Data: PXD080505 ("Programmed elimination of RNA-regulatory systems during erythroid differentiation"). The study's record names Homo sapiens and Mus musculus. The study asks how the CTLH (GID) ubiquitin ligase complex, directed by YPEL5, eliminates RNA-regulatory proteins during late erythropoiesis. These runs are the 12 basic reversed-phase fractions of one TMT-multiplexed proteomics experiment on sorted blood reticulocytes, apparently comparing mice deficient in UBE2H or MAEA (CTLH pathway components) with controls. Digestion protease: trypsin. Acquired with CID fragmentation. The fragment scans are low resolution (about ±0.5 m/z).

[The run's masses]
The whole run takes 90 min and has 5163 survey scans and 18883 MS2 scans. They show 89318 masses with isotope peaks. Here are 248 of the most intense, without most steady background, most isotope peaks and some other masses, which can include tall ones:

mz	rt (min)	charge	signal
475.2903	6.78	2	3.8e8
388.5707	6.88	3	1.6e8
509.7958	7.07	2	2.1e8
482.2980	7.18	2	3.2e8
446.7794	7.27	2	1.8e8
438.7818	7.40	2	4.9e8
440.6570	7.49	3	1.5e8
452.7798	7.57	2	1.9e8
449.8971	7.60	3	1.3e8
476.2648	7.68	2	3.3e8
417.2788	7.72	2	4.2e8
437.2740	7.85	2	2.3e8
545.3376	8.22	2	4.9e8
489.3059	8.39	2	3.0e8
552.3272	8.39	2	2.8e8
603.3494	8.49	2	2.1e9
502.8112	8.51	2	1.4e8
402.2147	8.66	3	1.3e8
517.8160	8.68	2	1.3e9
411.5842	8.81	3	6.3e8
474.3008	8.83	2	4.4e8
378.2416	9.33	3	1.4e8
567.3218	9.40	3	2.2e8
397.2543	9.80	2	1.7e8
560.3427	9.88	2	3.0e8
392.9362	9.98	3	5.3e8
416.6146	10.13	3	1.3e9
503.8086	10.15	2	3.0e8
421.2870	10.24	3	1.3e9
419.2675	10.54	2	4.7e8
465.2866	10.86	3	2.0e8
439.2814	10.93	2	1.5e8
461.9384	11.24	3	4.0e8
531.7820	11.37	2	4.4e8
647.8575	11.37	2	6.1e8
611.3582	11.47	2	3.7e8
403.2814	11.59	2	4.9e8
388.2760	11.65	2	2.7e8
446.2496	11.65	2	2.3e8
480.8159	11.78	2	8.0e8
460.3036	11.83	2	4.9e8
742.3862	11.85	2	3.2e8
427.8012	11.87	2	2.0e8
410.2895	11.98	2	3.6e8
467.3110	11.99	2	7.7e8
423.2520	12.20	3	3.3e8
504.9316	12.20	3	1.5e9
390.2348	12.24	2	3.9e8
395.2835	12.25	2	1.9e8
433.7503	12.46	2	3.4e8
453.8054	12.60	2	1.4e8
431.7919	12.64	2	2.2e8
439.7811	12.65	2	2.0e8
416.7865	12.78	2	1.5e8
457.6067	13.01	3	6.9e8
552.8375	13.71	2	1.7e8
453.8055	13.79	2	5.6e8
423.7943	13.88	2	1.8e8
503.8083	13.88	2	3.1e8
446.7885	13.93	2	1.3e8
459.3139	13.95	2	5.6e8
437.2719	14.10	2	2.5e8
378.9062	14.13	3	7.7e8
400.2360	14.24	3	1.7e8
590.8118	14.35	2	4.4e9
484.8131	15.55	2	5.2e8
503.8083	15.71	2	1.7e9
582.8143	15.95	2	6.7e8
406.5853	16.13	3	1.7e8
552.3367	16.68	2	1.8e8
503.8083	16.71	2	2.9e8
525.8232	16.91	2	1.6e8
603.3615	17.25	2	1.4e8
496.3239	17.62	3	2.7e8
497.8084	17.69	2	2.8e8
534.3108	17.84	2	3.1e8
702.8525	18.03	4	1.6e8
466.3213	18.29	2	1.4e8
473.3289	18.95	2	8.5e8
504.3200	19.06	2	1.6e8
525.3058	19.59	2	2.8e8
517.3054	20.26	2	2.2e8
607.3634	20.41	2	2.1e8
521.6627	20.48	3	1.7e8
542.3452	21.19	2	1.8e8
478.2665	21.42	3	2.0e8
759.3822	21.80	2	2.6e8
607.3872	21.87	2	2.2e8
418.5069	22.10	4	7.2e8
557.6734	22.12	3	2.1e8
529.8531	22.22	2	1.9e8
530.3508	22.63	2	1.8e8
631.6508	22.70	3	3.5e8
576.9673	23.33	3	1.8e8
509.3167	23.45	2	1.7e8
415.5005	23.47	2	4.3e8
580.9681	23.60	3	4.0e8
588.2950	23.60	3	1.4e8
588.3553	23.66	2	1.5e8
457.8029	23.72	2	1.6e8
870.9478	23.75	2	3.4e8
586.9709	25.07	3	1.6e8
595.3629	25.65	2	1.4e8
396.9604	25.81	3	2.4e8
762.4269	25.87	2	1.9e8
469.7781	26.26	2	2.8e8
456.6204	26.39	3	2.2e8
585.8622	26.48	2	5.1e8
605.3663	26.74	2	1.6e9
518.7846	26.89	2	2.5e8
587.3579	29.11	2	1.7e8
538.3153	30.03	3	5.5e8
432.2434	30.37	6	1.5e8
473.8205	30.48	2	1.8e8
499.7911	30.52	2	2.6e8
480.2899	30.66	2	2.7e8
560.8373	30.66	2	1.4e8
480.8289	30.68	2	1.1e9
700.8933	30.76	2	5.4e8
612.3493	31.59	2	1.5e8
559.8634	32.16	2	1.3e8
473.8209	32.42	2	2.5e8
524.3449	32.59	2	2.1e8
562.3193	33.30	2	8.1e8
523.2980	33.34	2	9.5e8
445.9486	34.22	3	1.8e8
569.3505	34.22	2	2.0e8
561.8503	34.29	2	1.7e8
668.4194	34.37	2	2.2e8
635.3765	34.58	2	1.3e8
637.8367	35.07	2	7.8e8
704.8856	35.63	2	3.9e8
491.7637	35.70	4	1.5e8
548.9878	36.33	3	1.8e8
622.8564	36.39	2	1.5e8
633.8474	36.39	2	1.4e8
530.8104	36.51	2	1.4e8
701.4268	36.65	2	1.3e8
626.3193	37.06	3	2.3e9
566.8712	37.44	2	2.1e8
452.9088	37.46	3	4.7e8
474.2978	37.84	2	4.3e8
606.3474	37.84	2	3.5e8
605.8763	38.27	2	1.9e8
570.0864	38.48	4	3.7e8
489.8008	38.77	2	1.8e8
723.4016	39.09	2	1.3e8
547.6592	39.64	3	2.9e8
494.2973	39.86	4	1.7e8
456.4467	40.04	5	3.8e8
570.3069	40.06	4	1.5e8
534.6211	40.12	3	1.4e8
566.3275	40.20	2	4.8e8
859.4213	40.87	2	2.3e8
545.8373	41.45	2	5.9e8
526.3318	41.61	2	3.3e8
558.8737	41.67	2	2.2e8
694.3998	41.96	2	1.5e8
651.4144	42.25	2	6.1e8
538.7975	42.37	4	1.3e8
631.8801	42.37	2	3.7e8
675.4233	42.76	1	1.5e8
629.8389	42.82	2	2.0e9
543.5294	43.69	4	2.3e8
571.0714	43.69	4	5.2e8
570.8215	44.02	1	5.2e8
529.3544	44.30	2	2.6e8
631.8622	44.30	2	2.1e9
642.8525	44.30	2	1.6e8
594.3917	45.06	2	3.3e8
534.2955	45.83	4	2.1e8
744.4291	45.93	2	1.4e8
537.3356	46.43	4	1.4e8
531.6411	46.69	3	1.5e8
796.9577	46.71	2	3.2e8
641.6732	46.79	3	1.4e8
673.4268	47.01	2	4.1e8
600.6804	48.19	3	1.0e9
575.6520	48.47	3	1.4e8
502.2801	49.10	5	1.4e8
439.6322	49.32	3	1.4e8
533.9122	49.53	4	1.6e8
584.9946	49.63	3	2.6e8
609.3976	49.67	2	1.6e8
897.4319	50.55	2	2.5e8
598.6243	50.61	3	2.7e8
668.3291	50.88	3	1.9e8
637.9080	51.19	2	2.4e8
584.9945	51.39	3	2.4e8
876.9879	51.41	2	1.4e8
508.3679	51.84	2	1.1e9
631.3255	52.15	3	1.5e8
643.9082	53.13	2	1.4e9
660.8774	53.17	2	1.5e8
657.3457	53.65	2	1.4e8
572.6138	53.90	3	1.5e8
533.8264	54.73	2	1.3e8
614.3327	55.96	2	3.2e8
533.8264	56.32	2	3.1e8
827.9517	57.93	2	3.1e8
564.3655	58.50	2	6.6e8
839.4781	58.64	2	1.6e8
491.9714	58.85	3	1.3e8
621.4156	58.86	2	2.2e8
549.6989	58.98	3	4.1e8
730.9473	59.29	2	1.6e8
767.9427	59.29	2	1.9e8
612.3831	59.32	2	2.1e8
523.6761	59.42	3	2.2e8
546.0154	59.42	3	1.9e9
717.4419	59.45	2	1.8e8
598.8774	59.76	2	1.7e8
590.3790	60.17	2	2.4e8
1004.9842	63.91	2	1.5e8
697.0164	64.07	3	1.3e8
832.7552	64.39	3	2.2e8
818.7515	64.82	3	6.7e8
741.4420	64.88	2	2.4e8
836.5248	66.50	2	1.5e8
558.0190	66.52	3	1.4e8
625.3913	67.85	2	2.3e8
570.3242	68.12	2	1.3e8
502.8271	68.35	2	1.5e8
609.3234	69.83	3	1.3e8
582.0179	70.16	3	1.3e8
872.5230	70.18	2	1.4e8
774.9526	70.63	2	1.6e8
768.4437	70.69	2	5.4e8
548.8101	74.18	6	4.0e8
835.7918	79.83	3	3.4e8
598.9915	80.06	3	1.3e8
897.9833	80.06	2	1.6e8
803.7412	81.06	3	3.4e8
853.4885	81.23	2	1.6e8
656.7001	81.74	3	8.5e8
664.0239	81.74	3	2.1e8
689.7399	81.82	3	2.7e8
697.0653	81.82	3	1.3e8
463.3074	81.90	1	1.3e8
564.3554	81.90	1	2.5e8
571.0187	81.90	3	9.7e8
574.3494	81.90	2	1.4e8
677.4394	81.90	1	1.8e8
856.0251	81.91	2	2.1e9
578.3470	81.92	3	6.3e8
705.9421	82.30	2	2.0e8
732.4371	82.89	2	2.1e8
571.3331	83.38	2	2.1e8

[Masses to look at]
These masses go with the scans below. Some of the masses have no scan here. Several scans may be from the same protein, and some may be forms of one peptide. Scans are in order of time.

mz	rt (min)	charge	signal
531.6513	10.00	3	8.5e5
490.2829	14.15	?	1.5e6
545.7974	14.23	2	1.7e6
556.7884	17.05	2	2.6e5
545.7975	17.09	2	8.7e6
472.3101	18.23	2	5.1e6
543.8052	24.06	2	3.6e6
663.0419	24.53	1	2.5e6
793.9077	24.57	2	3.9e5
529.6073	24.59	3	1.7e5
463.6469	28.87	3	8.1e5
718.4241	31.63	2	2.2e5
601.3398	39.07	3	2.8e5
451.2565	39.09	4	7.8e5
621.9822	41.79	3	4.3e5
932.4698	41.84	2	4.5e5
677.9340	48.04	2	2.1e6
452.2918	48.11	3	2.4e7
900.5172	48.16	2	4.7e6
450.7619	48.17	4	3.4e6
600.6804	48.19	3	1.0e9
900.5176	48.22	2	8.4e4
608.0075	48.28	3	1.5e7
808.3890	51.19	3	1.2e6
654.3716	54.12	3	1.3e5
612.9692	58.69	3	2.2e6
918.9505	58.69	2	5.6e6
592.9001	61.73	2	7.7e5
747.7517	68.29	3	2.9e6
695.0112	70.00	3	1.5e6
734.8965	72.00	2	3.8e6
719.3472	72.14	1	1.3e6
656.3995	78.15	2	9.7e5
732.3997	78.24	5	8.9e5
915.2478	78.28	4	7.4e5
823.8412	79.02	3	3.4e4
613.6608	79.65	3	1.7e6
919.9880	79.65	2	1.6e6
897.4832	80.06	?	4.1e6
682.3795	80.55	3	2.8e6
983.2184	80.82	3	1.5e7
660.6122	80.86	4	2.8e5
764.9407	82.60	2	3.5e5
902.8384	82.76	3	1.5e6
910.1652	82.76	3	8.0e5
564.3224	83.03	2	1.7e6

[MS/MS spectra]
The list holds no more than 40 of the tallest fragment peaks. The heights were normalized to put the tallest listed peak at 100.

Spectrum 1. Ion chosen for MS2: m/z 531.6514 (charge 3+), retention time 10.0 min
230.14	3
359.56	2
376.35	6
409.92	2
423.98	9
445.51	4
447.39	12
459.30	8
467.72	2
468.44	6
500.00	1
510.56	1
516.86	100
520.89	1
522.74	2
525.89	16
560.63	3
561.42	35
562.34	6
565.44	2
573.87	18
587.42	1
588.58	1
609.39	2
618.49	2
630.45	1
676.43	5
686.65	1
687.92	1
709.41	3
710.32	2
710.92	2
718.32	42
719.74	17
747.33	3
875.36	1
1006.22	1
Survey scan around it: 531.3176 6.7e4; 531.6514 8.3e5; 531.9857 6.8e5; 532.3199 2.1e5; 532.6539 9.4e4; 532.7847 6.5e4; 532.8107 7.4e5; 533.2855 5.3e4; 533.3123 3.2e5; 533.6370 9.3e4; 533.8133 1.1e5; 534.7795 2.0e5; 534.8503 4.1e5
Sequences that fit:
#1 [TMT6plex]-K[TMT6plex]MQAN[Deamidated]NAK[TMT6plex] (confidence 85%)
#2 [TMT6plex]-K[TMT6plex]MQANN[Deamidated]AK[TMT6plex] (confidence 15%)
From: Large ribosomal subunit protein eL29 (Rpl29, P47915)
Interpreted peaks under the best match: 376.35 [y1], 423.98 [b3 2+], 447.39 [y2], 459.30 [b4 2+], 516.86 [b5 2+], 525.89 [prec-H2O 3+], 561.42 [y3], 562.34 [y3 M+1], 573.87 [b6 2+], 609.39 [b7 2+], 676.43 [y4], 718.32 [b2], 747.33 [y5]

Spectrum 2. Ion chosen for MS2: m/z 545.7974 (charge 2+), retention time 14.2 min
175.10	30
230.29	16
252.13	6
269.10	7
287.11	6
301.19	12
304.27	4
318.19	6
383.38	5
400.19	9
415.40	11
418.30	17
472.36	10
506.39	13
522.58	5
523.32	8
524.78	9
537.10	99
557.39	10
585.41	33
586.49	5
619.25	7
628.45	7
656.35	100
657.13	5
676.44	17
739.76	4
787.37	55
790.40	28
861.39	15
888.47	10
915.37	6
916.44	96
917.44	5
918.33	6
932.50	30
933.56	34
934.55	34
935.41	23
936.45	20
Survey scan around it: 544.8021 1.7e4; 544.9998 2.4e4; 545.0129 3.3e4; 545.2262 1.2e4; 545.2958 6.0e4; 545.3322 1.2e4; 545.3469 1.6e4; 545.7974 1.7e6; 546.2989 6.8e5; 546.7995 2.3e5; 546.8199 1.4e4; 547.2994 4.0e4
Sequences that fit:
#1 [TMT6plex]-ANGLAMER (confidence 99%)
From: Arf-GAP with GTPase, ANK repeat and PH domain-containing protein 3 (Agap3, Q8VHH5)
Interpreted peaks: 175.10 [y1], 287.11 [y2-NH3], 301.19 [b1], 304.27 [y2], 415.40 [b2], 472.36 [b3], 506.39 [y4], 537.10 [prec-H2O 2+], 557.39 [a4], 585.41 [b4], 586.49 [b4 M+1], 619.25 [y5], 628.45 [a5], 656.35 [b5], 676.44 [y6], 787.37 [b6], 790.40 [y7], 888.47 [a7], 916.44 [b7], 917.44 [b7 M+1]

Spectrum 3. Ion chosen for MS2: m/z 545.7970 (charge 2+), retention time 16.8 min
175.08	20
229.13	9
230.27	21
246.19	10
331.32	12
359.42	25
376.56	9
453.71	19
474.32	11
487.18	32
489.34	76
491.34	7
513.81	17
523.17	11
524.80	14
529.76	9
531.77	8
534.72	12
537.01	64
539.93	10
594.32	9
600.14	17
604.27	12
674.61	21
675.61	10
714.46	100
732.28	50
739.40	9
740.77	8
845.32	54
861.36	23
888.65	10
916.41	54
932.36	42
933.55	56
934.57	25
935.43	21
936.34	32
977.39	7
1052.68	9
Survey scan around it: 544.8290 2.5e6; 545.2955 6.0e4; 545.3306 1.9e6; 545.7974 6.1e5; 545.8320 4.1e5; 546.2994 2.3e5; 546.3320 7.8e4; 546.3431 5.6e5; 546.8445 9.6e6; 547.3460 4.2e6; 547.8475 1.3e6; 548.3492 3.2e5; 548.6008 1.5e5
Sequences that fit:
#1 [TMT6plex]-EGALNMAR (confidence 99%)
From: MYG1 exonuclease (Myg1, Q9JK81)
Interpreted peaks: 175.08 [y1], 229.13 [y2-NH3], 246.19 [y2 or y4 2+], 487.18 [b3], 491.34 [y4], 537.01 [prec-H2O 2+], 604.27 [y5], 714.46 [b5], 732.28 [y7], 845.32 [b6], 916.41 [b7]

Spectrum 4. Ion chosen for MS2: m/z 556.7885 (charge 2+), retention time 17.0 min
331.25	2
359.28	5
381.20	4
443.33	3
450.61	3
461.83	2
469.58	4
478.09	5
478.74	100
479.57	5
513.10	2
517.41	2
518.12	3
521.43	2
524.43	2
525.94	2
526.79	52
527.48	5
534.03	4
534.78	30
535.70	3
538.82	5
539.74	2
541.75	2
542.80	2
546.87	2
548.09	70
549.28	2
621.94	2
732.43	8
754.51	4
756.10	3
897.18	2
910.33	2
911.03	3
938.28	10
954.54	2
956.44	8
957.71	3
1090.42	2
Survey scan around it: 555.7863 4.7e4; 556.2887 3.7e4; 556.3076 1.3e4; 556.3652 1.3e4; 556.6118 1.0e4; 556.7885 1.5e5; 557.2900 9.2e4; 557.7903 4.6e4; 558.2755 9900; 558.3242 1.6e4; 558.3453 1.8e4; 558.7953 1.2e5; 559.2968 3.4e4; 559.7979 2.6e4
Sequences that fit: no reliable match

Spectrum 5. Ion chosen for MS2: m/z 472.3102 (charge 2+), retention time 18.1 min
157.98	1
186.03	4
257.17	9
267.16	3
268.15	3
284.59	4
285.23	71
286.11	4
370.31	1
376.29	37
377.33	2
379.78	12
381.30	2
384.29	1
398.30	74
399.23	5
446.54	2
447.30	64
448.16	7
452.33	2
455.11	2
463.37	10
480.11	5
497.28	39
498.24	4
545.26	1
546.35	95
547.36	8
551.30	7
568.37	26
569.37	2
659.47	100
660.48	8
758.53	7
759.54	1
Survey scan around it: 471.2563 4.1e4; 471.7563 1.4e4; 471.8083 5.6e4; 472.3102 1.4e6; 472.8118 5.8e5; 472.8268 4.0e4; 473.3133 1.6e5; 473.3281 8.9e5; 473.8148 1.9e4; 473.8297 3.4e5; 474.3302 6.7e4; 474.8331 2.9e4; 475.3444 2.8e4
Sequences that fit:
#1 NAVIVAK[TMT6plex] (confidence 99%)
From: Phosphoribosyl pyrophosphate synthase-associated protein 1 (Prpsap1, Q9D0M1) (or a close relative)
Interpreted peaks: 186.03 [b2], 257.17 [a3], 267.16 [b3-H2O], 268.15 [b3-NH3], 285.23 [b3], 376.29 [y1], 377.33 [y1 M+1], 379.78 [y5 2+], 398.30 [b4], 399.23 [b4 M+1], 447.30 [y2], 448.16 [y2 M+1], 463.37 [prec-H2O 2+], 497.28 [b5], 498.24 [b5 M+1], 546.35 [y3], 547.36 [y3 M+1], 551.30 [b6-NH3], 568.37 [b6], 569.37 [b6 M+1], 659.47 [y4], 660.48 [y4 M+1], 758.53 [y5], 759.54 [y5 M+1]

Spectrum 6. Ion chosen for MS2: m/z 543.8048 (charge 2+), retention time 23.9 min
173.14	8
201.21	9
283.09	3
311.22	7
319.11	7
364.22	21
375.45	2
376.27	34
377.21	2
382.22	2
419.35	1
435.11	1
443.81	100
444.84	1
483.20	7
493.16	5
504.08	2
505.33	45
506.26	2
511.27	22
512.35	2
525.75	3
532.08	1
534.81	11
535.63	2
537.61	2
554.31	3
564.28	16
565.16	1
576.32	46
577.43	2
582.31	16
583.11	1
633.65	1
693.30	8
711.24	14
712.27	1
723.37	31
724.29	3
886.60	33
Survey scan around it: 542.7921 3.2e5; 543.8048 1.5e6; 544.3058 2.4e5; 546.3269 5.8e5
Sequences that fit:
#1 TVYFAEK[TMT6plex] (confidence 99%)
From: Cysteine-rich protein 2 (Crip2, Q9DCT8)
Interpreted peaks: 173.14 [a2], 201.21 [b2], 364.22 [b3], 376.27 [y1], 377.21 [y1 M+1], 443.81 [y5 2+], 483.20 [a4], 505.33 [y2], 506.26 [y2 M+1], 511.27 [b4], 512.35 [b4 M+1], 534.81 [prec-H2O 2+], 554.31 [a5], 564.28 [b5-H2O], 565.16 [b5-H2O M+1], 576.32 [y3], 577.43 [y3 M+1], 582.31 [b5], 583.11 [b5 M+1], 693.30 [b6-H2O], 711.24 [b6], 712.27 [b6 M+1], 723.37 [y4], 724.29 [y4 M+1], 886.60 [y5]

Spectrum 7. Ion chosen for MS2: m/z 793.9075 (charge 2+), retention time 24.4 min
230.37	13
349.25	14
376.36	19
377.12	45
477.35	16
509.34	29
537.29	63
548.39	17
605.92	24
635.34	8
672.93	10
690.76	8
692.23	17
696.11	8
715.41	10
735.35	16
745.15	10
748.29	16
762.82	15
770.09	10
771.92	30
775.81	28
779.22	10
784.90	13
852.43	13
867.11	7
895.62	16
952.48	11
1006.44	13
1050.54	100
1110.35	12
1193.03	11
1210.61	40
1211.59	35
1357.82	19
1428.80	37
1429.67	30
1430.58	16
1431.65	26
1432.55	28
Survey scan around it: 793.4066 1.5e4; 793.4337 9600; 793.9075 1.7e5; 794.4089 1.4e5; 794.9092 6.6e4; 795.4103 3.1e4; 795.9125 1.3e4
Sequences that fit:
#1 [TMT6plex]-FC[Carbamidomethyl]PTC[Carbamidomethyl]GSATK[TMT6plex] (confidence 99%)
From: NAD-capped RNA hydrolase NUDT12 (Nudt12, Q9DCN1)
Interpreted peaks: 349.25 [a1], 376.36 [y1], 377.12 [b1], 477.35 [y2], 509.34 [a2], 537.29 [b2], 548.39 [y3], 605.92 [y9 2+], 635.34 [y4], 735.35 [b4], 784.90 [prec-H2O 2+], 852.43 [y6], 952.48 [b6], 1050.54 [y8], 1210.61 [y9]

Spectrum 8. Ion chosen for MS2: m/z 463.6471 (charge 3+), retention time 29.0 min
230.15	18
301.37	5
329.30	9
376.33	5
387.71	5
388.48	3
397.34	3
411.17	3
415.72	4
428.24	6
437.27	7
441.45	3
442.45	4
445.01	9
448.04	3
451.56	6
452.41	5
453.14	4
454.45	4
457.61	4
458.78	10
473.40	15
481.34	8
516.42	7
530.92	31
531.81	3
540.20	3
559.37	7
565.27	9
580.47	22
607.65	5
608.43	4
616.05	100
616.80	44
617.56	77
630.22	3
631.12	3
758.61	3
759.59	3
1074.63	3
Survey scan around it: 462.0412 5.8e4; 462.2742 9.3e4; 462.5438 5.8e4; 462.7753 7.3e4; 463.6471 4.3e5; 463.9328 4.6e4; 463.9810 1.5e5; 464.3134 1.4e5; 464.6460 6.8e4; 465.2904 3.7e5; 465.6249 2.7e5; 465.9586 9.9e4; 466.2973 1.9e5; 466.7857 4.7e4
Sequences that fit: none found

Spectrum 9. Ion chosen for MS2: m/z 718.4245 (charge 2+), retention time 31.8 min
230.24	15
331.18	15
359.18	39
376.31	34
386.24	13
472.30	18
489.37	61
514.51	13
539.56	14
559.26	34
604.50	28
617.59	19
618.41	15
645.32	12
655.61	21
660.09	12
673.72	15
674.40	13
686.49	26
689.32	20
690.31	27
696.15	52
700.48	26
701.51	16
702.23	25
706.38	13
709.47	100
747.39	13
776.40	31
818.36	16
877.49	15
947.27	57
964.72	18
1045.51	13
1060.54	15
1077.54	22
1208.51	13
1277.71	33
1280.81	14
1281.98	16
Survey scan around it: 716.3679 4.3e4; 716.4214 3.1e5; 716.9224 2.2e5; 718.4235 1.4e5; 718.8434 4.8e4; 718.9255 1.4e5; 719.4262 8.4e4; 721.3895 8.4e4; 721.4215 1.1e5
Sequences that fit:
#1 [TMT6plex]-ELSTSAEIK[TMT6plex] (confidence 99%)
From: E3 ubiquitin-protein ligase RAD18 (Rad18, Q9QXK2)
Interpreted peaks: 331.18 [a1], 359.18 [b1], 376.31 [y1], 472.30 [b2], 489.37 [y2], 539.56 [y8 2+], 559.26 [b3], 618.41 [y3], 689.32 [y4], 709.47 [prec-H2O 2+], 747.39 [b5], 776.40 [y5], 818.36 [b6], 877.49 [y6], 1060.54 [b8], 1077.54 [y8]

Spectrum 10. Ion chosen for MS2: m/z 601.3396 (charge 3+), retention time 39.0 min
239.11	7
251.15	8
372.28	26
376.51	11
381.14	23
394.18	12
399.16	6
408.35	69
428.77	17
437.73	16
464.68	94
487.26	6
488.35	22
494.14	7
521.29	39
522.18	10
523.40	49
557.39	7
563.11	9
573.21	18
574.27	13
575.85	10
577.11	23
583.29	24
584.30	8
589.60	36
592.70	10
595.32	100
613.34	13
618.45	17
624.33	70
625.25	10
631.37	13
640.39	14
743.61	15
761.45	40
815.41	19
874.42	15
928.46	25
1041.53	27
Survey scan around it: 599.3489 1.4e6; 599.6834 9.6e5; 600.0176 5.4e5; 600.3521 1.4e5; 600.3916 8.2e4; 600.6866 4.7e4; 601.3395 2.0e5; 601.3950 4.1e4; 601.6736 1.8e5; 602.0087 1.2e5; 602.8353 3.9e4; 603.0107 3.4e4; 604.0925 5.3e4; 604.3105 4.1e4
Sequences that fit:
#1 [TMT6plex]-SMETHIIHTFK[TMT6plex] (confidence 99%)
From: Riboflavin kinase (Rfk, Q8CFV9)
Interpreted peaks: 381.14 [y4 2+], 399.16 [b5-H2O 2+], 408.35 [b5 2+], 428.77 [y5-H2O 2+], 437.73 [y5 2+], 464.68 [b6 2+], 494.14 [y6 2+], 521.29 [b7 2+], 523.40 [y2], 563.11 [y7 2+], 589.60 [b8 2+], 595.32 [prec-H2O 3+], 613.34 [y8 2+], 624.33 [y3], 625.25 [y3 M+1], 631.37 [b9-H2O 2+], 640.39 [b9 2+], 743.61 [y10 2+], 761.45 [y4], 815.41 [b5], 874.42 [y5], 928.46 [b6], 1041.53 [b7]

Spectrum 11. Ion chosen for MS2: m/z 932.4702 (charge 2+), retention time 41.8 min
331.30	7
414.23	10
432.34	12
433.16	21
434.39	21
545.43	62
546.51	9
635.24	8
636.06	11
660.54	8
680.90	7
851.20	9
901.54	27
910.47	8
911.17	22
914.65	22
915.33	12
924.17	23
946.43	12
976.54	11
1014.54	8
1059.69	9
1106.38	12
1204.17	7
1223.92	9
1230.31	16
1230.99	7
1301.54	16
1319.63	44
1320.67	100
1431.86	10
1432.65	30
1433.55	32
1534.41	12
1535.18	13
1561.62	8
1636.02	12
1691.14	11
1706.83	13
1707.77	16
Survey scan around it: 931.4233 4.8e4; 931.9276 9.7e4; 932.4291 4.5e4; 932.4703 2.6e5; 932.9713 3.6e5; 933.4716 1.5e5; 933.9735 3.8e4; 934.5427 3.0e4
Sequences that fit:
#1 [TMT6plex]-TTLPC[Carbamidomethyl]SGLGISDEER (confidence 99%)
From: NFX1-type zinc finger-containing protein 1 (Znfx1, Q8R151)
Interpreted peaks: 331.30 [b1], 414.23 [b2-H2O], 432.34 [b2], 433.16 [y3], 545.43 [b3], 546.51 [b3 M+1], 635.24 [y5], 660.54 [y12 2+], 901.54 [y8-NH3], 946.43 [b7], 1059.69 [b8], 1301.54 [y12-H2O], 1319.63 [y12], 1431.86 [b12], 1432.65 [y13], 1433.55 [y13 M+1]

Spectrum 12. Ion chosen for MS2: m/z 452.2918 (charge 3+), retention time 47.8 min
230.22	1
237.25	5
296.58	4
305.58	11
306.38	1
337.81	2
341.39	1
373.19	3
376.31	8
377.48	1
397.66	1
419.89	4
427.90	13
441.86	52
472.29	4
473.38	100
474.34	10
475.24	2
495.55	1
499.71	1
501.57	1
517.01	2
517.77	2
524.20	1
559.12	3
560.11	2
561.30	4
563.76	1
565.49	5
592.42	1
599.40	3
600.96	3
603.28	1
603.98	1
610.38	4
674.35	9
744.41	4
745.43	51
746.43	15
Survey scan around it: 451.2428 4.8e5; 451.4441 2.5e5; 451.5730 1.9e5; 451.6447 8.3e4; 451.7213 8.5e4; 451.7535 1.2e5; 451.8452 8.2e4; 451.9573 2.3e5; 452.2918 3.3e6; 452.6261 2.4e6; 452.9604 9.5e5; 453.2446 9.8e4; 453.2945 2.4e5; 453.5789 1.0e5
Sequences that fit:
#1 [TMT6plex]-LAFIAHPK[TMT6plex] (confidence 99%)
From: Large ribosomal subunit protein eL29 (Rpl29, P47915)
Interpreted peaks: 237.25 [y2 2+], 305.58 [y3 2+], 337.81 [b4 2+], 373.19 [b5 2+], 376.31 [y1], 377.48 [y1 M+1], 441.86 [b6 2+], 473.38 [y2], 474.34 [y2 M+1], 561.30 [b3], 610.38 [y3], 674.35 [b4], 745.43 [b5], 746.43 [b5 M+1]

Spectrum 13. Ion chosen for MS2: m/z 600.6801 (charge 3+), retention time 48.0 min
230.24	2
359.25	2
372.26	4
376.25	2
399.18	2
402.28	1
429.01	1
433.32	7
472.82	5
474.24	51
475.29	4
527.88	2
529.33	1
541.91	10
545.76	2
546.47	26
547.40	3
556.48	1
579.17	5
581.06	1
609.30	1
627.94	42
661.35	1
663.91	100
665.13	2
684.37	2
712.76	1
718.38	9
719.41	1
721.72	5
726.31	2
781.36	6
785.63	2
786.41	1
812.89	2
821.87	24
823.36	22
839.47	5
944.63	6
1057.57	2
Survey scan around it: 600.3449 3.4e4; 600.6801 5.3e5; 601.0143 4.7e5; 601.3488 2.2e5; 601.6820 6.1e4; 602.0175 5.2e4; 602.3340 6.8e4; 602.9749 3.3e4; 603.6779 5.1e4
Sequences that fit:
#1 [TMT6plex]-EDLRLPEGDLGK[TMT6plex] (confidence 99%)
From: Eukaryotic translation initiation factor 5A-1 (Eif5a, P63242) (or a close relative)
Interpreted peaks: 372.26 [b4 2+], 376.25 [y1], 433.32 [y2], 472.82 [y7 2+], 474.24 [b2], 475.29 [b2 M+1], 541.91 [b7 2+], 546.47 [y3], 547.40 [y3 M+1], 627.94 [b9 2+], 663.91 [y10 2+], 684.37 [b10 2+], 718.38 [y5], 719.41 [y5 M+1], 721.72 [y11 2+], 726.31 [b4-NH3], 839.47 [b5-NH3], 944.63 [y7], 1057.57 [y8]

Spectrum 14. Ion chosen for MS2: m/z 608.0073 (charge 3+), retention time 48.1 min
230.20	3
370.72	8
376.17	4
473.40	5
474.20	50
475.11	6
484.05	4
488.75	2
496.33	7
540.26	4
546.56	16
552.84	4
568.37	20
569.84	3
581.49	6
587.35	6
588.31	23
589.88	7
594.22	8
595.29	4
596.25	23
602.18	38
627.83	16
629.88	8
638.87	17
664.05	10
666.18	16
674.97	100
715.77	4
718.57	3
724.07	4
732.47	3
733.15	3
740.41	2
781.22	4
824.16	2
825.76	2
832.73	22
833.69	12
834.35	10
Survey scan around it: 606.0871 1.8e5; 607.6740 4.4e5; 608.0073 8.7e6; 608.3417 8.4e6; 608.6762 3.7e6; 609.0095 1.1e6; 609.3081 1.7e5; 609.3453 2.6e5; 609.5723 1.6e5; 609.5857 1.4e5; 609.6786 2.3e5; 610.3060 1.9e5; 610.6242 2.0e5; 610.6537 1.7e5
Compared with scan 13, this peptide measures about 21.98 Da heavier. Shared peaks include that scan's b2, y1 and y3. Shifted by that mass, divided by the ion's charge: that scan's b9 2+ to 638.87, y5 to 740.41, y7 2+ to 484.05, y10 2+ to 674.97, y11 2+ to 732.47.
Sequences that fit:
#1 [TMT6plex]-EDLRLPEGDLGK[TMT6plex] with a sodium ion in place of a proton (+21.982 Da) (unlocalised) (confidence 90%)
From: Eukaryotic translation initiation factor 5A-1 (Eif5a, P63242) (or a close relative)
Interpreted peaks: 370.72 [y5 2+], 376.17 [y1], 474.20 [b2], 475.11 [b2 M+1], 484.05 [y7 2+], 540.26 [y8 2+], 546.56 [y3], 587.35 [b3], 602.18 [prec-H2O 3+], 629.88 [b9-H2O 2+], 638.87 [b9 2+], 674.97 [y10 2+], 732.47 [y11 2+], 740.41 [y5]

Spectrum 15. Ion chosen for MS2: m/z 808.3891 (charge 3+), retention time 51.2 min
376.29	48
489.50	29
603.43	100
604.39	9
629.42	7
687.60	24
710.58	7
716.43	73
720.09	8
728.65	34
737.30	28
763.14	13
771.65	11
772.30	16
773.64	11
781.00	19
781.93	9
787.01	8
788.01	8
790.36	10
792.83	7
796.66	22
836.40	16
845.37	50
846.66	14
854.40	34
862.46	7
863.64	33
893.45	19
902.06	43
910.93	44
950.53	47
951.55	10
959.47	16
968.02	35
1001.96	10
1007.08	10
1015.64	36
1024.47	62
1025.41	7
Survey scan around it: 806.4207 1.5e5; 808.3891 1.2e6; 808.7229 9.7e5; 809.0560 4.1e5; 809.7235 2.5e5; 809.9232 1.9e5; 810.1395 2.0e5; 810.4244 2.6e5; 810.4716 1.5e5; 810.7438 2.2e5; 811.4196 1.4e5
Sequences that fit:
#1 C[Carbamidomethyl]EHDGVM[Oxidation]TGANGEVSFINIK[TMT6plex] (confidence 90%)
From: Eukaryotic translation initiation factor 3 subunit D (Eif3d, O70194)
Interpreted peaks: 376.29 [y1], 489.50 [y2], 603.43 [y3], 604.39 [y3 M+1], 687.60 [b13 2+], 716.43 [y4], 737.30 [b14 2+], 781.00 [b15 2+ or y13-H2O 2+], 790.36 [y13 2+], 845.37 [b7], 854.40 [b16 2+], 863.64 [y5 or y14 2+], 902.06 [b17-H2O 2+], 910.93 [b17 2+], 950.53 [y6], 951.55 [y6 M+1], 968.02 [b18 2+], 1015.64 [b19-H2O 2+], 1024.47 [b19 2+]

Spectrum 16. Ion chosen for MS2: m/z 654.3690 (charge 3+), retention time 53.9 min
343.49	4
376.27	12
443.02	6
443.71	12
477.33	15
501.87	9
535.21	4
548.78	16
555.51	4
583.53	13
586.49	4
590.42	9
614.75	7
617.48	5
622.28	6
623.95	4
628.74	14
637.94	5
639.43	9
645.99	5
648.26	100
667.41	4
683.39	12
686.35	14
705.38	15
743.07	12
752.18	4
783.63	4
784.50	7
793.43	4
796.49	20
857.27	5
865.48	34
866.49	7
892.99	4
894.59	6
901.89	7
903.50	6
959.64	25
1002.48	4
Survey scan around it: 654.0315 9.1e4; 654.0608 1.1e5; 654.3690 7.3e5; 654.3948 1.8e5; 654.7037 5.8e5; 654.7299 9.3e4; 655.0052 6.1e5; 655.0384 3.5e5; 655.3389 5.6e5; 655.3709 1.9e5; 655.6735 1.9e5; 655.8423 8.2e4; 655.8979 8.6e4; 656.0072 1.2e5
Sequences that fit:
#1 [TMT6plex]-LSPGVIYHC[Carbamidomethyl]DLTK[TMT6plex] (confidence 99%)
From: Prolyl endopeptidase (Prep, Q9QUR6)
Interpreted peaks: 376.27 [y1], 477.33 [y2], 501.87 [y6 2+], 548.78 [b8 2+], 583.53 [y7 2+], 590.42 [y3], 628.74 [b9 2+], 648.26 [prec-H2O 3+], 683.39 [b5], 686.35 [b10 2+], 705.38 [y4], 743.07 [b11 2+], 784.50 [b12-H2O 2+], 793.43 [b12 2+], 796.49 [b6], 865.48 [y5], 866.49 [y5 M+1], 959.64 [b7], 1002.48 [y6]

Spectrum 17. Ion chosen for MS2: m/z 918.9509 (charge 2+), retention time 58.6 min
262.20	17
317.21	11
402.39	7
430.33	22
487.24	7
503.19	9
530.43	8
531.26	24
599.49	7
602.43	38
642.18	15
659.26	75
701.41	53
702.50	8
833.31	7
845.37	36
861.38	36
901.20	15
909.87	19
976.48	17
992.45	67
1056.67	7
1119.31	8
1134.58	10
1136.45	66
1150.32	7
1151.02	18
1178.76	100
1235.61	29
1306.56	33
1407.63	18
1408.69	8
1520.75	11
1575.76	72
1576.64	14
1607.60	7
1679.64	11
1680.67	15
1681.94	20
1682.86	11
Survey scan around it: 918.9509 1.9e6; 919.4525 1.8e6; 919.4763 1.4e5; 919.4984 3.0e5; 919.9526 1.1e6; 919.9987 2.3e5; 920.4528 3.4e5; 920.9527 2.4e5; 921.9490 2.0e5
Sequences that fit:
#1 [TMT6plex]-SLTAVC[Carbamidomethyl]MWPGQDSR (confidence 99%)
From: Equilibrative nucleoside transporter 1 (Slc29a1, Q9JIM1)
Interpreted peaks: 262.20 [y2], 317.21 [b1], 402.39 [a2], 430.33 [b2], 487.24 [y4-H2O], 531.26 [b3], 602.43 [b4], 659.26 [y6], 701.41 [b5], 702.50 [b5 M+1], 845.37 [y7], 861.38 [b6], 909.87 [prec-H2O 2+], 976.48 [y8], 992.45 [b7], 1119.31 [y9-NH3], 1136.45 [y9], 1178.76 [b8], 1235.61 [y10], 1306.56 [y11], 1407.63 [y12], 1408.69 [y12 M+1], 1520.75 [y13], 1575.76 [b12], 1576.64 [b12 M+1]

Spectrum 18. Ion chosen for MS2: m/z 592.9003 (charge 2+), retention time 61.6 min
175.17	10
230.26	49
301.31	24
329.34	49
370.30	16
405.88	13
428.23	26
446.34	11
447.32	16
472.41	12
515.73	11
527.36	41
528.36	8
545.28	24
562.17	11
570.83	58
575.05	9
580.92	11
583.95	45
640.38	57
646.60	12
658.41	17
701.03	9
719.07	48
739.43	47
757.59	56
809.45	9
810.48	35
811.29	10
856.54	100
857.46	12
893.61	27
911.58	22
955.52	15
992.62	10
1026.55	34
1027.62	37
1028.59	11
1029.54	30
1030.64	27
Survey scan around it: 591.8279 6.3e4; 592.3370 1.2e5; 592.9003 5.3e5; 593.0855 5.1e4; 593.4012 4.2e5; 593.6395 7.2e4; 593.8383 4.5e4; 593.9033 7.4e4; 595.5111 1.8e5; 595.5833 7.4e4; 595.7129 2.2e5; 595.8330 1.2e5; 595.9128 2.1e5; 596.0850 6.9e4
Sequences that fit:
#1 [TMT6plex]-VVVLVATVR (confidence 99%)
From: C-1-tetrahydrofolate synthase, cytoplasmic (Mthfd1, Q922D8) (or a close relative)
Interpreted peaks: 175.17 [y1], 301.31 [a1], 329.34 [b1], 428.23 [b2], 446.34 [y4], 527.36 [b3], 545.28 [y5], 583.95 [prec-H2O 2+], 640.38 [b4], 658.41 [y6], 739.43 [b5], 757.59 [y7], 810.48 [b6], 811.29 [b6 M+1], 856.54 [y8], 857.46 [y8 M+1], 893.61 [b7-H2O], 911.58 [b7], 992.62 [b8-H2O]

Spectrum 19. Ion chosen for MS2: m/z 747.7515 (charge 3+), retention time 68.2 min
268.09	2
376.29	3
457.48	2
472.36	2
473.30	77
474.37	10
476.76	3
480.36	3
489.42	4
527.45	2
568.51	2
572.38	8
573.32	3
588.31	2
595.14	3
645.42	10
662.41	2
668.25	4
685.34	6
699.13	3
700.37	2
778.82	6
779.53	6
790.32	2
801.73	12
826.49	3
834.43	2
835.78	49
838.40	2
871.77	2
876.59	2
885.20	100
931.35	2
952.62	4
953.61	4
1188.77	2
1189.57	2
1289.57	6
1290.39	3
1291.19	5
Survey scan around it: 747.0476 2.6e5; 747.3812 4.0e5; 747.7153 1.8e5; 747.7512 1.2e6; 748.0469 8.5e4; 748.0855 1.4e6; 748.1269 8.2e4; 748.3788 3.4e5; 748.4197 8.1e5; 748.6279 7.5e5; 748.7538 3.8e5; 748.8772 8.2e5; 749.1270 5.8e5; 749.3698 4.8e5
Sequences that fit:
#1 [TMT6plex]-LEGEDSAQETPIGLVPK[TMT6plex] (confidence 99%)
From: Phosphoenolpyruvate carboxykinase [GTP], mitochondrial (Pck2, Q8BH04)
Interpreted peaks: 376.29 [y1], 472.36 [b2], 473.30 [y2], 474.37 [y2 M+1], 476.76 [y7 2+], 527.45 [y8 2+], 572.38 [y3], 573.32 [y3 M+1], 645.42 [b10 2+], 778.82 [b13 2+], 826.49 [b14-H2O 2+], 835.78 [b14 2+], 885.20 [b15 2+], 931.35 [b7], 952.62 [y7], 1289.57 [b10], 1290.39 [b10 M+1]

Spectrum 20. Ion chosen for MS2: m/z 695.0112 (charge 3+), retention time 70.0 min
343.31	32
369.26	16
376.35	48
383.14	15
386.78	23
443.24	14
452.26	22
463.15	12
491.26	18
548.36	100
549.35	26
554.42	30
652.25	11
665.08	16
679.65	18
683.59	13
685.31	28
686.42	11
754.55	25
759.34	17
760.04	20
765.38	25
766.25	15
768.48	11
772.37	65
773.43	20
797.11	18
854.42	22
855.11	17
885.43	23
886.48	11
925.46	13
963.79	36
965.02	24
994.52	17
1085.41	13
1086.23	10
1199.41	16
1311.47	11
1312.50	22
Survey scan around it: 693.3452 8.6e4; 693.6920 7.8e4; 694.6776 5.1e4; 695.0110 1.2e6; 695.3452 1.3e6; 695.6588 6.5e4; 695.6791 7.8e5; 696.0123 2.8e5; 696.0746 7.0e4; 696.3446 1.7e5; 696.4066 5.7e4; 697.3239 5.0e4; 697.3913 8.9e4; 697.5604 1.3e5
Sequences that fit:
#1 [TMT6plex]-DC[Carbamidomethyl]FIC[Carbamidomethyl]C[Carbamidomethyl]ILSHGDK[TMT6plex] (confidence 99%)
From: Caspase-8 (Casp8, O89110)
Interpreted peaks: 343.31 [y4 2+], 376.35 [y1], 383.14 [b4 2+], 386.78 [y5 2+ or y8 3+], 443.24 [y6 2+], 463.15 [b5 2+], 491.26 [y2], 548.36 [y3], 549.35 [y3 M+1], 652.25 [b3], 685.31 [y4], 686.42 [y4 M+1], 759.34 [b10-H2O 2+], 765.38 [b4], 766.25 [b4 M+1], 768.48 [b10 2+], 772.37 [y5], 773.43 [y5 M+1], 797.11 [b11 2+], 854.42 [b12 2+], 885.43 [y6], 886.48 [y6 M+1], 925.46 [b5], 1085.41 [b6], 1086.23 [b6 M+1], 1311.47 [b8]

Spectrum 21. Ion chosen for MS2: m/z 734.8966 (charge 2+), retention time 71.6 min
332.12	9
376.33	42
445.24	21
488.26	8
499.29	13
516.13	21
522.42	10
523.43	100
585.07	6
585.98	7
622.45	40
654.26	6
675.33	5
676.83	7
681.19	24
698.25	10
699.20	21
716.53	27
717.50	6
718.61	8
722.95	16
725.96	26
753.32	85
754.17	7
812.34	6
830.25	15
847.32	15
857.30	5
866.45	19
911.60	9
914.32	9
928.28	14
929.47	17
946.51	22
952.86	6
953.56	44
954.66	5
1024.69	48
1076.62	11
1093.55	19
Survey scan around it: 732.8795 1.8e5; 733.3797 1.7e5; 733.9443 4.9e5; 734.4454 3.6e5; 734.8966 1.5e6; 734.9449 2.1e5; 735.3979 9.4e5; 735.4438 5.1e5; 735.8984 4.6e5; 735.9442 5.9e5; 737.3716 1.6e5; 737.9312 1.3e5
Sequences that fit:
#1 C[Carbamidomethyl]GNIASIMVFK[TMT6plex] (confidence 99%)
From: Serine/threonine-protein phosphatase 6 catalytic subunit (Ppp6c, Q9CQR6)
Interpreted peaks: 332.12 [b3], 376.33 [y1], 445.24 [b4], 488.26 [a5], 499.29 [b5-NH3], 516.13 [b5], 523.43 [y2], 622.45 [y3], 698.25 [b7-H2O], 699.20 [b7-NH3], 716.53 [b7], 717.50 [b7 M+1], 725.96 [prec-H2O 2+], 753.32 [y4], 754.17 [y4 M+1], 830.25 [b8-NH3], 847.32 [b8], 866.45 [y5], 929.47 [b9-NH3], 946.51 [b9], 953.56 [y6], 954.66 [y6 M+1], 1024.69 [y7], 1076.62 [b10-NH3], 1093.55 [b10]

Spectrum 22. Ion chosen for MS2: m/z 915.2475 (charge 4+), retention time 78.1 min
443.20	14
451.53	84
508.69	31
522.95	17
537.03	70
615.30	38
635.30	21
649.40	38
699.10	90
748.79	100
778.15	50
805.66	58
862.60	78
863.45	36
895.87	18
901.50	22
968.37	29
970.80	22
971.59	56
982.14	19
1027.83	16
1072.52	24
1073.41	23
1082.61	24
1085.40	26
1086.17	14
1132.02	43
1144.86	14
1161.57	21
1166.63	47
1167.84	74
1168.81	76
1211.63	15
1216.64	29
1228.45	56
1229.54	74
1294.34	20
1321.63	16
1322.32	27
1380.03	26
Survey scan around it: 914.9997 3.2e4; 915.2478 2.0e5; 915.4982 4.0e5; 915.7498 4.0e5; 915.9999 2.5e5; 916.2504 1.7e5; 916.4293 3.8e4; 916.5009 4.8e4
Sequences that fit:
#1 [TMT6plex]-GEWIK[TMT6plex]PGAVVIDC[Carbamidomethyl]GINYVPDDTK[TMT6plex]PNGR (confidence 99%)
From: C-1-tetrahydrofolate synthase, cytoplasmic (Mthfd1, Q922D8)
Interpreted peaks: 443.20 [y4], 508.69 [y7 2+], 537.03 [b5 2+], 649.40 [b8 2+], 699.10 [b9 2+], 748.79 [b10 2+ or y18-H2O 3+], 862.60 [b12 2+], 901.50 [y6], 968.37 [y15 2+], 970.80 [b14 2+], 982.14 [y23 3+], 1027.83 [b15 2+], 1072.52 [b5], 1132.02 [y18 2+], 1211.63 [y9-NH3], 1216.64 [y20 2+], 1228.45 [y9], 1321.63 [b20 2+]

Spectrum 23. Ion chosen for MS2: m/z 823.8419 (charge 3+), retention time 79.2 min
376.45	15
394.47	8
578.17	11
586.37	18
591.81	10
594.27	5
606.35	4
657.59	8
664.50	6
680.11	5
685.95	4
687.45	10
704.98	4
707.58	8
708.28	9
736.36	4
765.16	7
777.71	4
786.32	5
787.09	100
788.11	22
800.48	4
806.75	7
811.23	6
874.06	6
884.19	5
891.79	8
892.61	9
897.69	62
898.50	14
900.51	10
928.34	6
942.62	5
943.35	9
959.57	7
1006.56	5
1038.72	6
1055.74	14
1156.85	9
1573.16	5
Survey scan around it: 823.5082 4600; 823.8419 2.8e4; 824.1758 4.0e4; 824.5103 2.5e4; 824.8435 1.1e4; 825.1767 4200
Sequences that fit:
#1 [TMT6plex]-K[TMT6plex]ISLPGQMTGTPITPLK[TMT6plex] (confidence 99%)
From: Golgi reassembly-stacking protein 2 (Gorasp2, Q99JX3)
Interpreted peaks: 376.45 [y1], 394.47 [b3 2+], 586.37 [y3], 591.81 [b7 2+], 657.59 [b8 2+], 687.45 [y4], 708.28 [b9 2+ or y11 2+], 736.36 [b10 2+], 787.09 [b11 2+], 800.48 [y5], 891.79 [b13 2+], 897.69 [y6], 898.50 [y6 M+1], 900.51 [b4], 1055.74 [y8], 1156.85 [y9], 1573.16 [b11]

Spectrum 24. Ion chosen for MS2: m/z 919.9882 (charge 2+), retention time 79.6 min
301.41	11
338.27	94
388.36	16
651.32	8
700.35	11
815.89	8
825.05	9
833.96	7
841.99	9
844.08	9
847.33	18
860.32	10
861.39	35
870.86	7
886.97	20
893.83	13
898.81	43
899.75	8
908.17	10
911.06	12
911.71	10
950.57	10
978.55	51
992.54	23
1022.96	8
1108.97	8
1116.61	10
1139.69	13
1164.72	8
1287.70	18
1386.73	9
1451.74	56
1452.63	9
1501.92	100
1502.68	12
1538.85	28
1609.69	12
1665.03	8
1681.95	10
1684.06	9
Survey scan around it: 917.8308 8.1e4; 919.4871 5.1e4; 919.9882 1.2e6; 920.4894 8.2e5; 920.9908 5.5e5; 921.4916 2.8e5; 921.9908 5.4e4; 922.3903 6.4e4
Sequences that fit:
#1 [TMT6plex]-ASPSQFMPLVVDYR (confidence 99%)
From: Polyribonucleotide nucleotidyltransferase 1, mitochondrial (Pnpt1, Q8K1R3)
Interpreted peaks: 301.41 [b1], 338.27 [y2], 388.36 [b2], 651.32 [y5], 700.35 [b5], 847.33 [b6], 861.39 [y7], 911.06 [prec-H2O 2+], 950.57 [a7], 978.55 [b7], 992.54 [y8], 1139.69 [y9], 1287.70 [b10], 1386.73 [b11], 1451.74 [y12], 1452.63 [y12 M+1], 1501.92 [b12], 1538.85 [y13], 1665.03 [b13]

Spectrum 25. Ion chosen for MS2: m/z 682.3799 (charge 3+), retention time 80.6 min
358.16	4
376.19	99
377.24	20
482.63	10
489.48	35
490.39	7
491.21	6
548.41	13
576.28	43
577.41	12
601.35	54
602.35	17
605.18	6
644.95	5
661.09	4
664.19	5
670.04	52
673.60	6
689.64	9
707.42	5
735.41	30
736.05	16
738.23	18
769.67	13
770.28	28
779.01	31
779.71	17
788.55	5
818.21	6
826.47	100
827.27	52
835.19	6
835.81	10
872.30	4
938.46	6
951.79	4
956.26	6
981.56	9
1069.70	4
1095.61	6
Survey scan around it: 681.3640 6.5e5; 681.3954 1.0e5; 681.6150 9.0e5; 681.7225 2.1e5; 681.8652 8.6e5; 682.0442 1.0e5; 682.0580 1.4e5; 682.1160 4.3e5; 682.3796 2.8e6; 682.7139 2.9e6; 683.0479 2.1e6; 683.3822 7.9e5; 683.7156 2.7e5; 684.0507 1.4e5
Sequences that fit:
#1 [TMT6plex]-EELPPSVLDEMSLK[TMT6plex] (confidence 99%)
From: Caspase-8 (Casp8, O89110)
Interpreted peaks: 376.19 [y1], 377.24 [y1 M+1], 489.48 [y2], 490.39 [y2 M+1], 576.28 [y3], 577.41 [y3 M+1], 601.35 [b3], 602.35 [b3 M+1], 661.09 [b10-H2O 2+], 670.04 [b10 2+], 707.42 [y4], 735.41 [b11 2+], 779.01 [b12 2+], 779.71 [y12 2+], 826.47 [b13-H2O 2+], 835.81 [b13 2+], 981.56 [b7]

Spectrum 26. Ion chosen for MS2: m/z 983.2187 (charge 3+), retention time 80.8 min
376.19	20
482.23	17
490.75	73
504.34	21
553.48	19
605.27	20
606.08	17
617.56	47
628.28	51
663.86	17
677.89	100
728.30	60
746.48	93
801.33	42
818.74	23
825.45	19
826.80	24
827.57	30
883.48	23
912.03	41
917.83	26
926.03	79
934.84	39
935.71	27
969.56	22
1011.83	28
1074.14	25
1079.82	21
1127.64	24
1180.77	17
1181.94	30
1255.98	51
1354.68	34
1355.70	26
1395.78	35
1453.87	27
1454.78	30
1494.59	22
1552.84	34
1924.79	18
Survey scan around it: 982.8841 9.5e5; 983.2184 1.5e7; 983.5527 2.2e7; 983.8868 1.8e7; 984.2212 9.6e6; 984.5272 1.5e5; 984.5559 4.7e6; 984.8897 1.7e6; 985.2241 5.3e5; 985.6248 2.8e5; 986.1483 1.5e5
Sequences that fit:
#1 [TMT6plex]-LIEESPIDEVVVTNTVPHELQK[TMT6plex] (confidence 99%)
From: Phosphoribosyl pyrophosphate synthase-associated protein 1 (Prpsap1, Q9D0M1)
Interpreted peaks: 376.19 [y1], 490.75 [y6 2+], 504.34 [y2], 617.56 [y3], 677.89 [b10 2+], 746.48 [y4], 801.33 [b5], 818.74 [b13-H2O 2+], 827.57 [b13 2+], 883.48 [y5], 926.03 [b15-H2O 2+], 934.84 [b15 2+], 1011.83 [b7], 1074.14 [y17 2+], 1079.82 [y7], 1180.77 [y8], 1181.94 [y19 2+], 1354.68 [b10], 1355.70 [b10 M+1], 1395.78 [y10], 1453.87 [b11], 1454.78 [b11 M+1], 1552.84 [b12]

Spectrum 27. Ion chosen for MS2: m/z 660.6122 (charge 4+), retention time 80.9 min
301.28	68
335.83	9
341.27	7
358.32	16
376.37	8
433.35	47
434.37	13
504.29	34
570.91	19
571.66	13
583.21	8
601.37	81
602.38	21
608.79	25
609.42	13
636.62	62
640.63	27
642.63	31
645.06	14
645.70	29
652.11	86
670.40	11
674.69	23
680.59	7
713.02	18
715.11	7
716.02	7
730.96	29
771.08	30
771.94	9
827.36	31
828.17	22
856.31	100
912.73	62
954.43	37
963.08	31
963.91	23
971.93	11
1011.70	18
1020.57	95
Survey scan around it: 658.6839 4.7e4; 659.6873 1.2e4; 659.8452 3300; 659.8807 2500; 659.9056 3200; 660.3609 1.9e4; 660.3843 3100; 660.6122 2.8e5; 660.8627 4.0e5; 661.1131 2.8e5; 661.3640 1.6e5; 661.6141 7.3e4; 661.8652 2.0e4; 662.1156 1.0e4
Sequences that fit:
#1 [TMT6plex]-DEGWLAEHM[Oxidation]LILGITNPAGK[TMT6plex] (confidence 90%)
From: Phosphoenolpyruvate carboxykinase [GTP], mitochondrial (Pck2, Q8BH04)
Interpreted peaks: 301.28 [y4 2+], 358.32 [y5 2+ or y1-H2O], 376.37 [y1], 433.35 [y2], 434.37 [y2 M+1], 504.29 [y3], 583.21 [y4-H2O], 601.37 [y4], 602.38 [y4 M+1], 771.08 [b11 2+], 827.36 [b12 2+], 856.31 [b13 2+], 912.73 [b14 2+], 963.08 [b15 2+]

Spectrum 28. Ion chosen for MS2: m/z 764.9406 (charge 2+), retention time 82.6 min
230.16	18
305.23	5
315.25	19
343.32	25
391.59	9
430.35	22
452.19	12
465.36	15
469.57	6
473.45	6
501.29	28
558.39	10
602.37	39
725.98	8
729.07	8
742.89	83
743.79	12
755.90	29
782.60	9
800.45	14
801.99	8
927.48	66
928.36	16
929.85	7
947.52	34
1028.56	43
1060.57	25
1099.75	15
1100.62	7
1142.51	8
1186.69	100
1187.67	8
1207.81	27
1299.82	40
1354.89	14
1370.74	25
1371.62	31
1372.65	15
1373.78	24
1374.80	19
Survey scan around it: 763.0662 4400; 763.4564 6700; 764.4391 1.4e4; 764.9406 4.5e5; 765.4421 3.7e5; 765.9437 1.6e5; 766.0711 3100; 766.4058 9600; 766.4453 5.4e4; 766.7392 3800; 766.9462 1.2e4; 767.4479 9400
Sequences that fit:
#1 [TMT6plex]-ISATPTFLFFR (confidence 99%)
From: Thioredoxin-like protein 1 (Txnl1, Q8CDN6)
Interpreted peaks: 305.23 [y2-NH3], 315.25 [a1], 343.32 [b1], 430.35 [b2], 452.19 [y3-NH3], 473.45 [a3], 501.29 [b3], 602.37 [b4], 755.90 [prec-H2O 2+], 782.60 [b6-H2O], 800.45 [b6], 927.48 [y7], 928.36 [y7 M+1], 947.52 [b7], 1028.56 [y8], 1060.57 [b8], 1099.75 [y9], 1100.62 [y9 M+1], 1186.69 [y10], 1187.67 [y10 M+1], 1207.81 [b9], 1354.89 [b10]

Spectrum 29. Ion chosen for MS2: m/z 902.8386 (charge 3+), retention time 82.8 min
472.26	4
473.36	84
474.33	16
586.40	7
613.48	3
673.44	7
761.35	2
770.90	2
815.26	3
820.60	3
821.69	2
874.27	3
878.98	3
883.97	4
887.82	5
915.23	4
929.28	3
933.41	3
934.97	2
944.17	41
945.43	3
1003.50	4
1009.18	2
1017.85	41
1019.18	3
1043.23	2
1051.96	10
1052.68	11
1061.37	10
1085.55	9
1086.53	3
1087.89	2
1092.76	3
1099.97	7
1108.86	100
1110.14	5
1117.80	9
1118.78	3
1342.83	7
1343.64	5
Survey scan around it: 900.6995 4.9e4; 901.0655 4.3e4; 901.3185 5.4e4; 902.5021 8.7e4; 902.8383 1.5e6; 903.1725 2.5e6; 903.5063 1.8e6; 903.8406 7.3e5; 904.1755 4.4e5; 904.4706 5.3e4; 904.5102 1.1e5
Sequences that fit:
#1 [TMT6plex]-EGALDLSGLSAVDTSQLFSIPK[TMT6plex] (confidence 90%)
From: Phosphoenolpyruvate carboxykinase [GTP], mitochondrial (Pck2, Q8BH04)
Interpreted peaks: 473.36 [y2], 474.33 [y2 M+1], 586.40 [y3], 613.48 [b11-H2O 2+], 673.44 [y4], 770.90 [b14-H2O 2+], 820.60 [y5], 933.41 [y6], 934.97 [b17-H2O 2+], 944.17 [b17 2+], 1017.85 [b18 2+], 1051.96 [b19-H2O 2+], 1061.37 [b19 2+ or y7], 1085.55 [b9], 1086.53 [b9 M+1], 1108.86 [b20-H2O 2+], 1117.80 [b20 2+], 1342.83 [b12], 1343.64 [b12 M+1]

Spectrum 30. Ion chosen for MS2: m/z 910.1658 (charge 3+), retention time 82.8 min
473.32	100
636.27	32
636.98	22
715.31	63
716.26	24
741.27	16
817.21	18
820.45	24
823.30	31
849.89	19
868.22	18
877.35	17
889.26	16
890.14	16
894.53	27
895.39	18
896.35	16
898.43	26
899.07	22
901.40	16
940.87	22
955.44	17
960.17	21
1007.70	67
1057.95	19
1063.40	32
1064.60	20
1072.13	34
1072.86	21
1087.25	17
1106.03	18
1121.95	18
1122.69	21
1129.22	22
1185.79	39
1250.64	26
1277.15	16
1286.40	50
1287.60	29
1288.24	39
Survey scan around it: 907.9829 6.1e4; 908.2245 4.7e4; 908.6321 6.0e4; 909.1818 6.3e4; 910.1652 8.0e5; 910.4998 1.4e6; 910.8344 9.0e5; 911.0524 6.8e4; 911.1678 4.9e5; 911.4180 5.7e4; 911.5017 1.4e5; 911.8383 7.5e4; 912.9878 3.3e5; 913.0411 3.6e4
Sequences that fit: none found

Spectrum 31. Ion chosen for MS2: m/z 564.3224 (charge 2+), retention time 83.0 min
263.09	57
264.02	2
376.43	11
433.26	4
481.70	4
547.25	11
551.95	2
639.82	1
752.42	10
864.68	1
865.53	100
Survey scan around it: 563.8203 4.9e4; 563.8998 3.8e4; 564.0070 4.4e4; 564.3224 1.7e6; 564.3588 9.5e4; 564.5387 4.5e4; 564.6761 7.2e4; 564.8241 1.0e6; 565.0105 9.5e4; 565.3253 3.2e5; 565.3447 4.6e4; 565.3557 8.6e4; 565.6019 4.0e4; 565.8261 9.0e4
Sequences that fit:
#1 [TMT6plex]-IM[Oxidation]YVLPF (confidence 80%)
From: Phosphoenolpyruvate carboxykinase [GTP], mitochondrial (Pck2, Q8BH04), if the peptide is right
Interpreted peaks: 263.09 [y2], 376.43 [y3], 752.42 [b4], 865.53 [b5]

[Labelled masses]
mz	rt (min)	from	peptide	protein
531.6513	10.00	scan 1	[TMT6plex]-K[TMT6plex]MQAN[Deamidated]NAK[TMT6plex] (site uncertain)	Rpl29
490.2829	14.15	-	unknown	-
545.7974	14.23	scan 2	[TMT6plex]-ANGLAMER	Agap3
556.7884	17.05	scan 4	unknown	-
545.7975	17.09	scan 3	[TMT6plex]-EGALNMAR	Myg1
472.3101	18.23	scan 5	NAVIVAK[TMT6plex]	Prpsap1 (or a close relative)
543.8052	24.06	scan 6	TVYFAEK[TMT6plex]	Crip2
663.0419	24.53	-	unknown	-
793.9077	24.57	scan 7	[TMT6plex]-FC[Carbamidomethyl]PTC[Carbamidomethyl]GSATK[TMT6plex]	Nudt12
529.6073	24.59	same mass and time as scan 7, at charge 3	[TMT6plex]-FC[Carbamidomethyl]PTC[Carbamidomethyl]GSATK[TMT6plex]	Nudt12
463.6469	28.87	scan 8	unknown	-
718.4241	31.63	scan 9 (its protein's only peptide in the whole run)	[TMT6plex]-ELSTSAEIK[TMT6plex]	Rad18 (rests on one peptide)
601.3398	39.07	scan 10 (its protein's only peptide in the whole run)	[TMT6plex]-SMETHIIHTFK[TMT6plex]	Rfk (rests on one peptide)
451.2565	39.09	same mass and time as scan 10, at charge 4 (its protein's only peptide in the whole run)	[TMT6plex]-SMETHIIHTFK[TMT6plex]	Rfk (rests on one peptide)
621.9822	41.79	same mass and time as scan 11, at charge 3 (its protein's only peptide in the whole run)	[TMT6plex]-TTLPC[Carbamidomethyl]SGLGISDEER	Znfx1 (rests on one peptide)
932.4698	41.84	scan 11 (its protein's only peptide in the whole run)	[TMT6plex]-TTLPC[Carbamidomethyl]SGLGISDEER	Znfx1 (rests on one peptide)
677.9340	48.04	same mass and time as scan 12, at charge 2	[TMT6plex]-LAFIAHPK[TMT6plex]	Rpl29
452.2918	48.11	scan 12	[TMT6plex]-LAFIAHPK[TMT6plex]	Rpl29
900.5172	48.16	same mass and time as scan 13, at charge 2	[TMT6plex]-EDLRLPEGDLGK[TMT6plex]	Eif5a (or a close relative)
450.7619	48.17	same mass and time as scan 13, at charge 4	[TMT6plex]-EDLRLPEGDLGK[TMT6plex]	Eif5a (or a close relative)
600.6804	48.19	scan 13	[TMT6plex]-EDLRLPEGDLGK[TMT6plex]	Eif5a (or a close relative)
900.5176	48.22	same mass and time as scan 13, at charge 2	[TMT6plex]-EDLRLPEGDLGK[TMT6plex]	Eif5a (or a close relative)
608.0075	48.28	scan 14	[TMT6plex]-EDLRLPEGDLGK[TMT6plex], carrying a sodium ion in place of a proton (+21.982 Da) at an undetermined site	Eif5a (or a close relative)
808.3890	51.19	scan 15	C[Carbamidomethyl]EHDGVM[Oxidation]TGANGEVSFINIK[TMT6plex]	Eif3d
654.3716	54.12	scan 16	[TMT6plex]-LSPGVIYHC[Carbamidomethyl]DLTK[TMT6plex]	Prep
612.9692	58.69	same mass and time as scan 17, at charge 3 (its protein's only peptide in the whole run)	[TMT6plex]-SLTAVC[Carbamidomethyl]MWPGQDSR	Slc29a1 (rests on one peptide)
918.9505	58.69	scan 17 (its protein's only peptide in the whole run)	[TMT6plex]-SLTAVC[Carbamidomethyl]MWPGQDSR	Slc29a1 (rests on one peptide)
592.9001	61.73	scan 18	[TMT6plex]-VVVLVATVR	Mthfd1 (or a close relative)
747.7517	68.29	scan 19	[TMT6plex]-LEGEDSAQETPIGLVPK[TMT6plex]	Pck2
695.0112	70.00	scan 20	[TMT6plex]-DC[Carbamidomethyl]FIC[Carbamidomethyl]C[Carbamidomethyl]ILSHGDK[TMT6plex]	Casp8
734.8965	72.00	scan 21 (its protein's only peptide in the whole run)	C[Carbamidomethyl]GNIASIMVFK[TMT6plex]	Ppp6c (rests on one peptide)
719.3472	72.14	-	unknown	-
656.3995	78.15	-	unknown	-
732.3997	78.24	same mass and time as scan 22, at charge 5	[TMT6plex]-GEWIK[TMT6plex]PGAVVIDC[Carbamidomethyl]GINYVPDDTK[TMT6plex]PNGR	Mthfd1
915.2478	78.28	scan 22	[TMT6plex]-GEWIK[TMT6plex]PGAVVIDC[Carbamidomethyl]GINYVPDDTK[TMT6plex]PNGR	Mthfd1
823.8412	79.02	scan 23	[TMT6plex]-K[TMT6plex]ISLPGQMTGTPITPLK[TMT6plex]	Gorasp2
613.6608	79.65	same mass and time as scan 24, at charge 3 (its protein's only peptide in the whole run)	[TMT6plex]-ASPSQFMPLVVDYR	Pnpt1 (rests on one peptide)
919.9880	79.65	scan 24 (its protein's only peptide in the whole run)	[TMT6plex]-ASPSQFMPLVVDYR	Pnpt1 (rests on one peptide)
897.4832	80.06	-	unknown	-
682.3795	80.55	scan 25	[TMT6plex]-EELPPSVLDEMSLK[TMT6plex]	Casp8
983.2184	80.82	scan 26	[TMT6plex]-LIEESPIDEVVVTNTVPHELQK[TMT6plex]	Prpsap1
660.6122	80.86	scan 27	[TMT6plex]-DEGWLAEHM[Oxidation]LILGITNPAGK[TMT6plex]	Pck2
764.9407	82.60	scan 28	[TMT6plex]-ISATPTFLFFR	Txnl1
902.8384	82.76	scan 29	[TMT6plex]-EGALDLSGLSAVDTSQLFSIPK[TMT6plex]	Pck2
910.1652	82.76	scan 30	unknown	-
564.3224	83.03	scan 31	[TMT6plex]-IM[Oxidation]YVLPF (uncertain)	Pck2, if the peptide is right

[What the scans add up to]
- Scans 1 and 12: 2 peptides of Large ribosomal subunit protein eL29 (Rpl29, P47915). These scans cover residues 56-63 and 94-101 of its 160 residues.
- Scans 5 and 26: 2 peptides of Phosphoribosyl pyrophosphate synthase-associated protein 1 (Prpsap1, Q9D0M1). These scans cover residues 170-176 and 296-317 of its 356 residues. 1 of the peptides could also come from a close relative.
- Scans 18 and 22: 2 peptides of C-1-tetrahydrofolate synthase, cytoplasmic (Mthfd1, Q922D8). These scans cover residues 224-250 and 694-702 of its 935 residues. 1 of the peptides could also come from a close relative.
- Scans 19, 27 and 29: 3 peptides of Phosphoenolpyruvate carboxykinase [GTP], mitochondrial (Pck2, Q8BH04). These scans cover residues 275-294 and 562-600 of its 640 residues. Scan 31 may belong here too.
- Scans 20 and 25: 2 peptides of Caspase-8 (Casp8, O89110). These scans cover residues 193-206 and 310-322 of its 480 residues.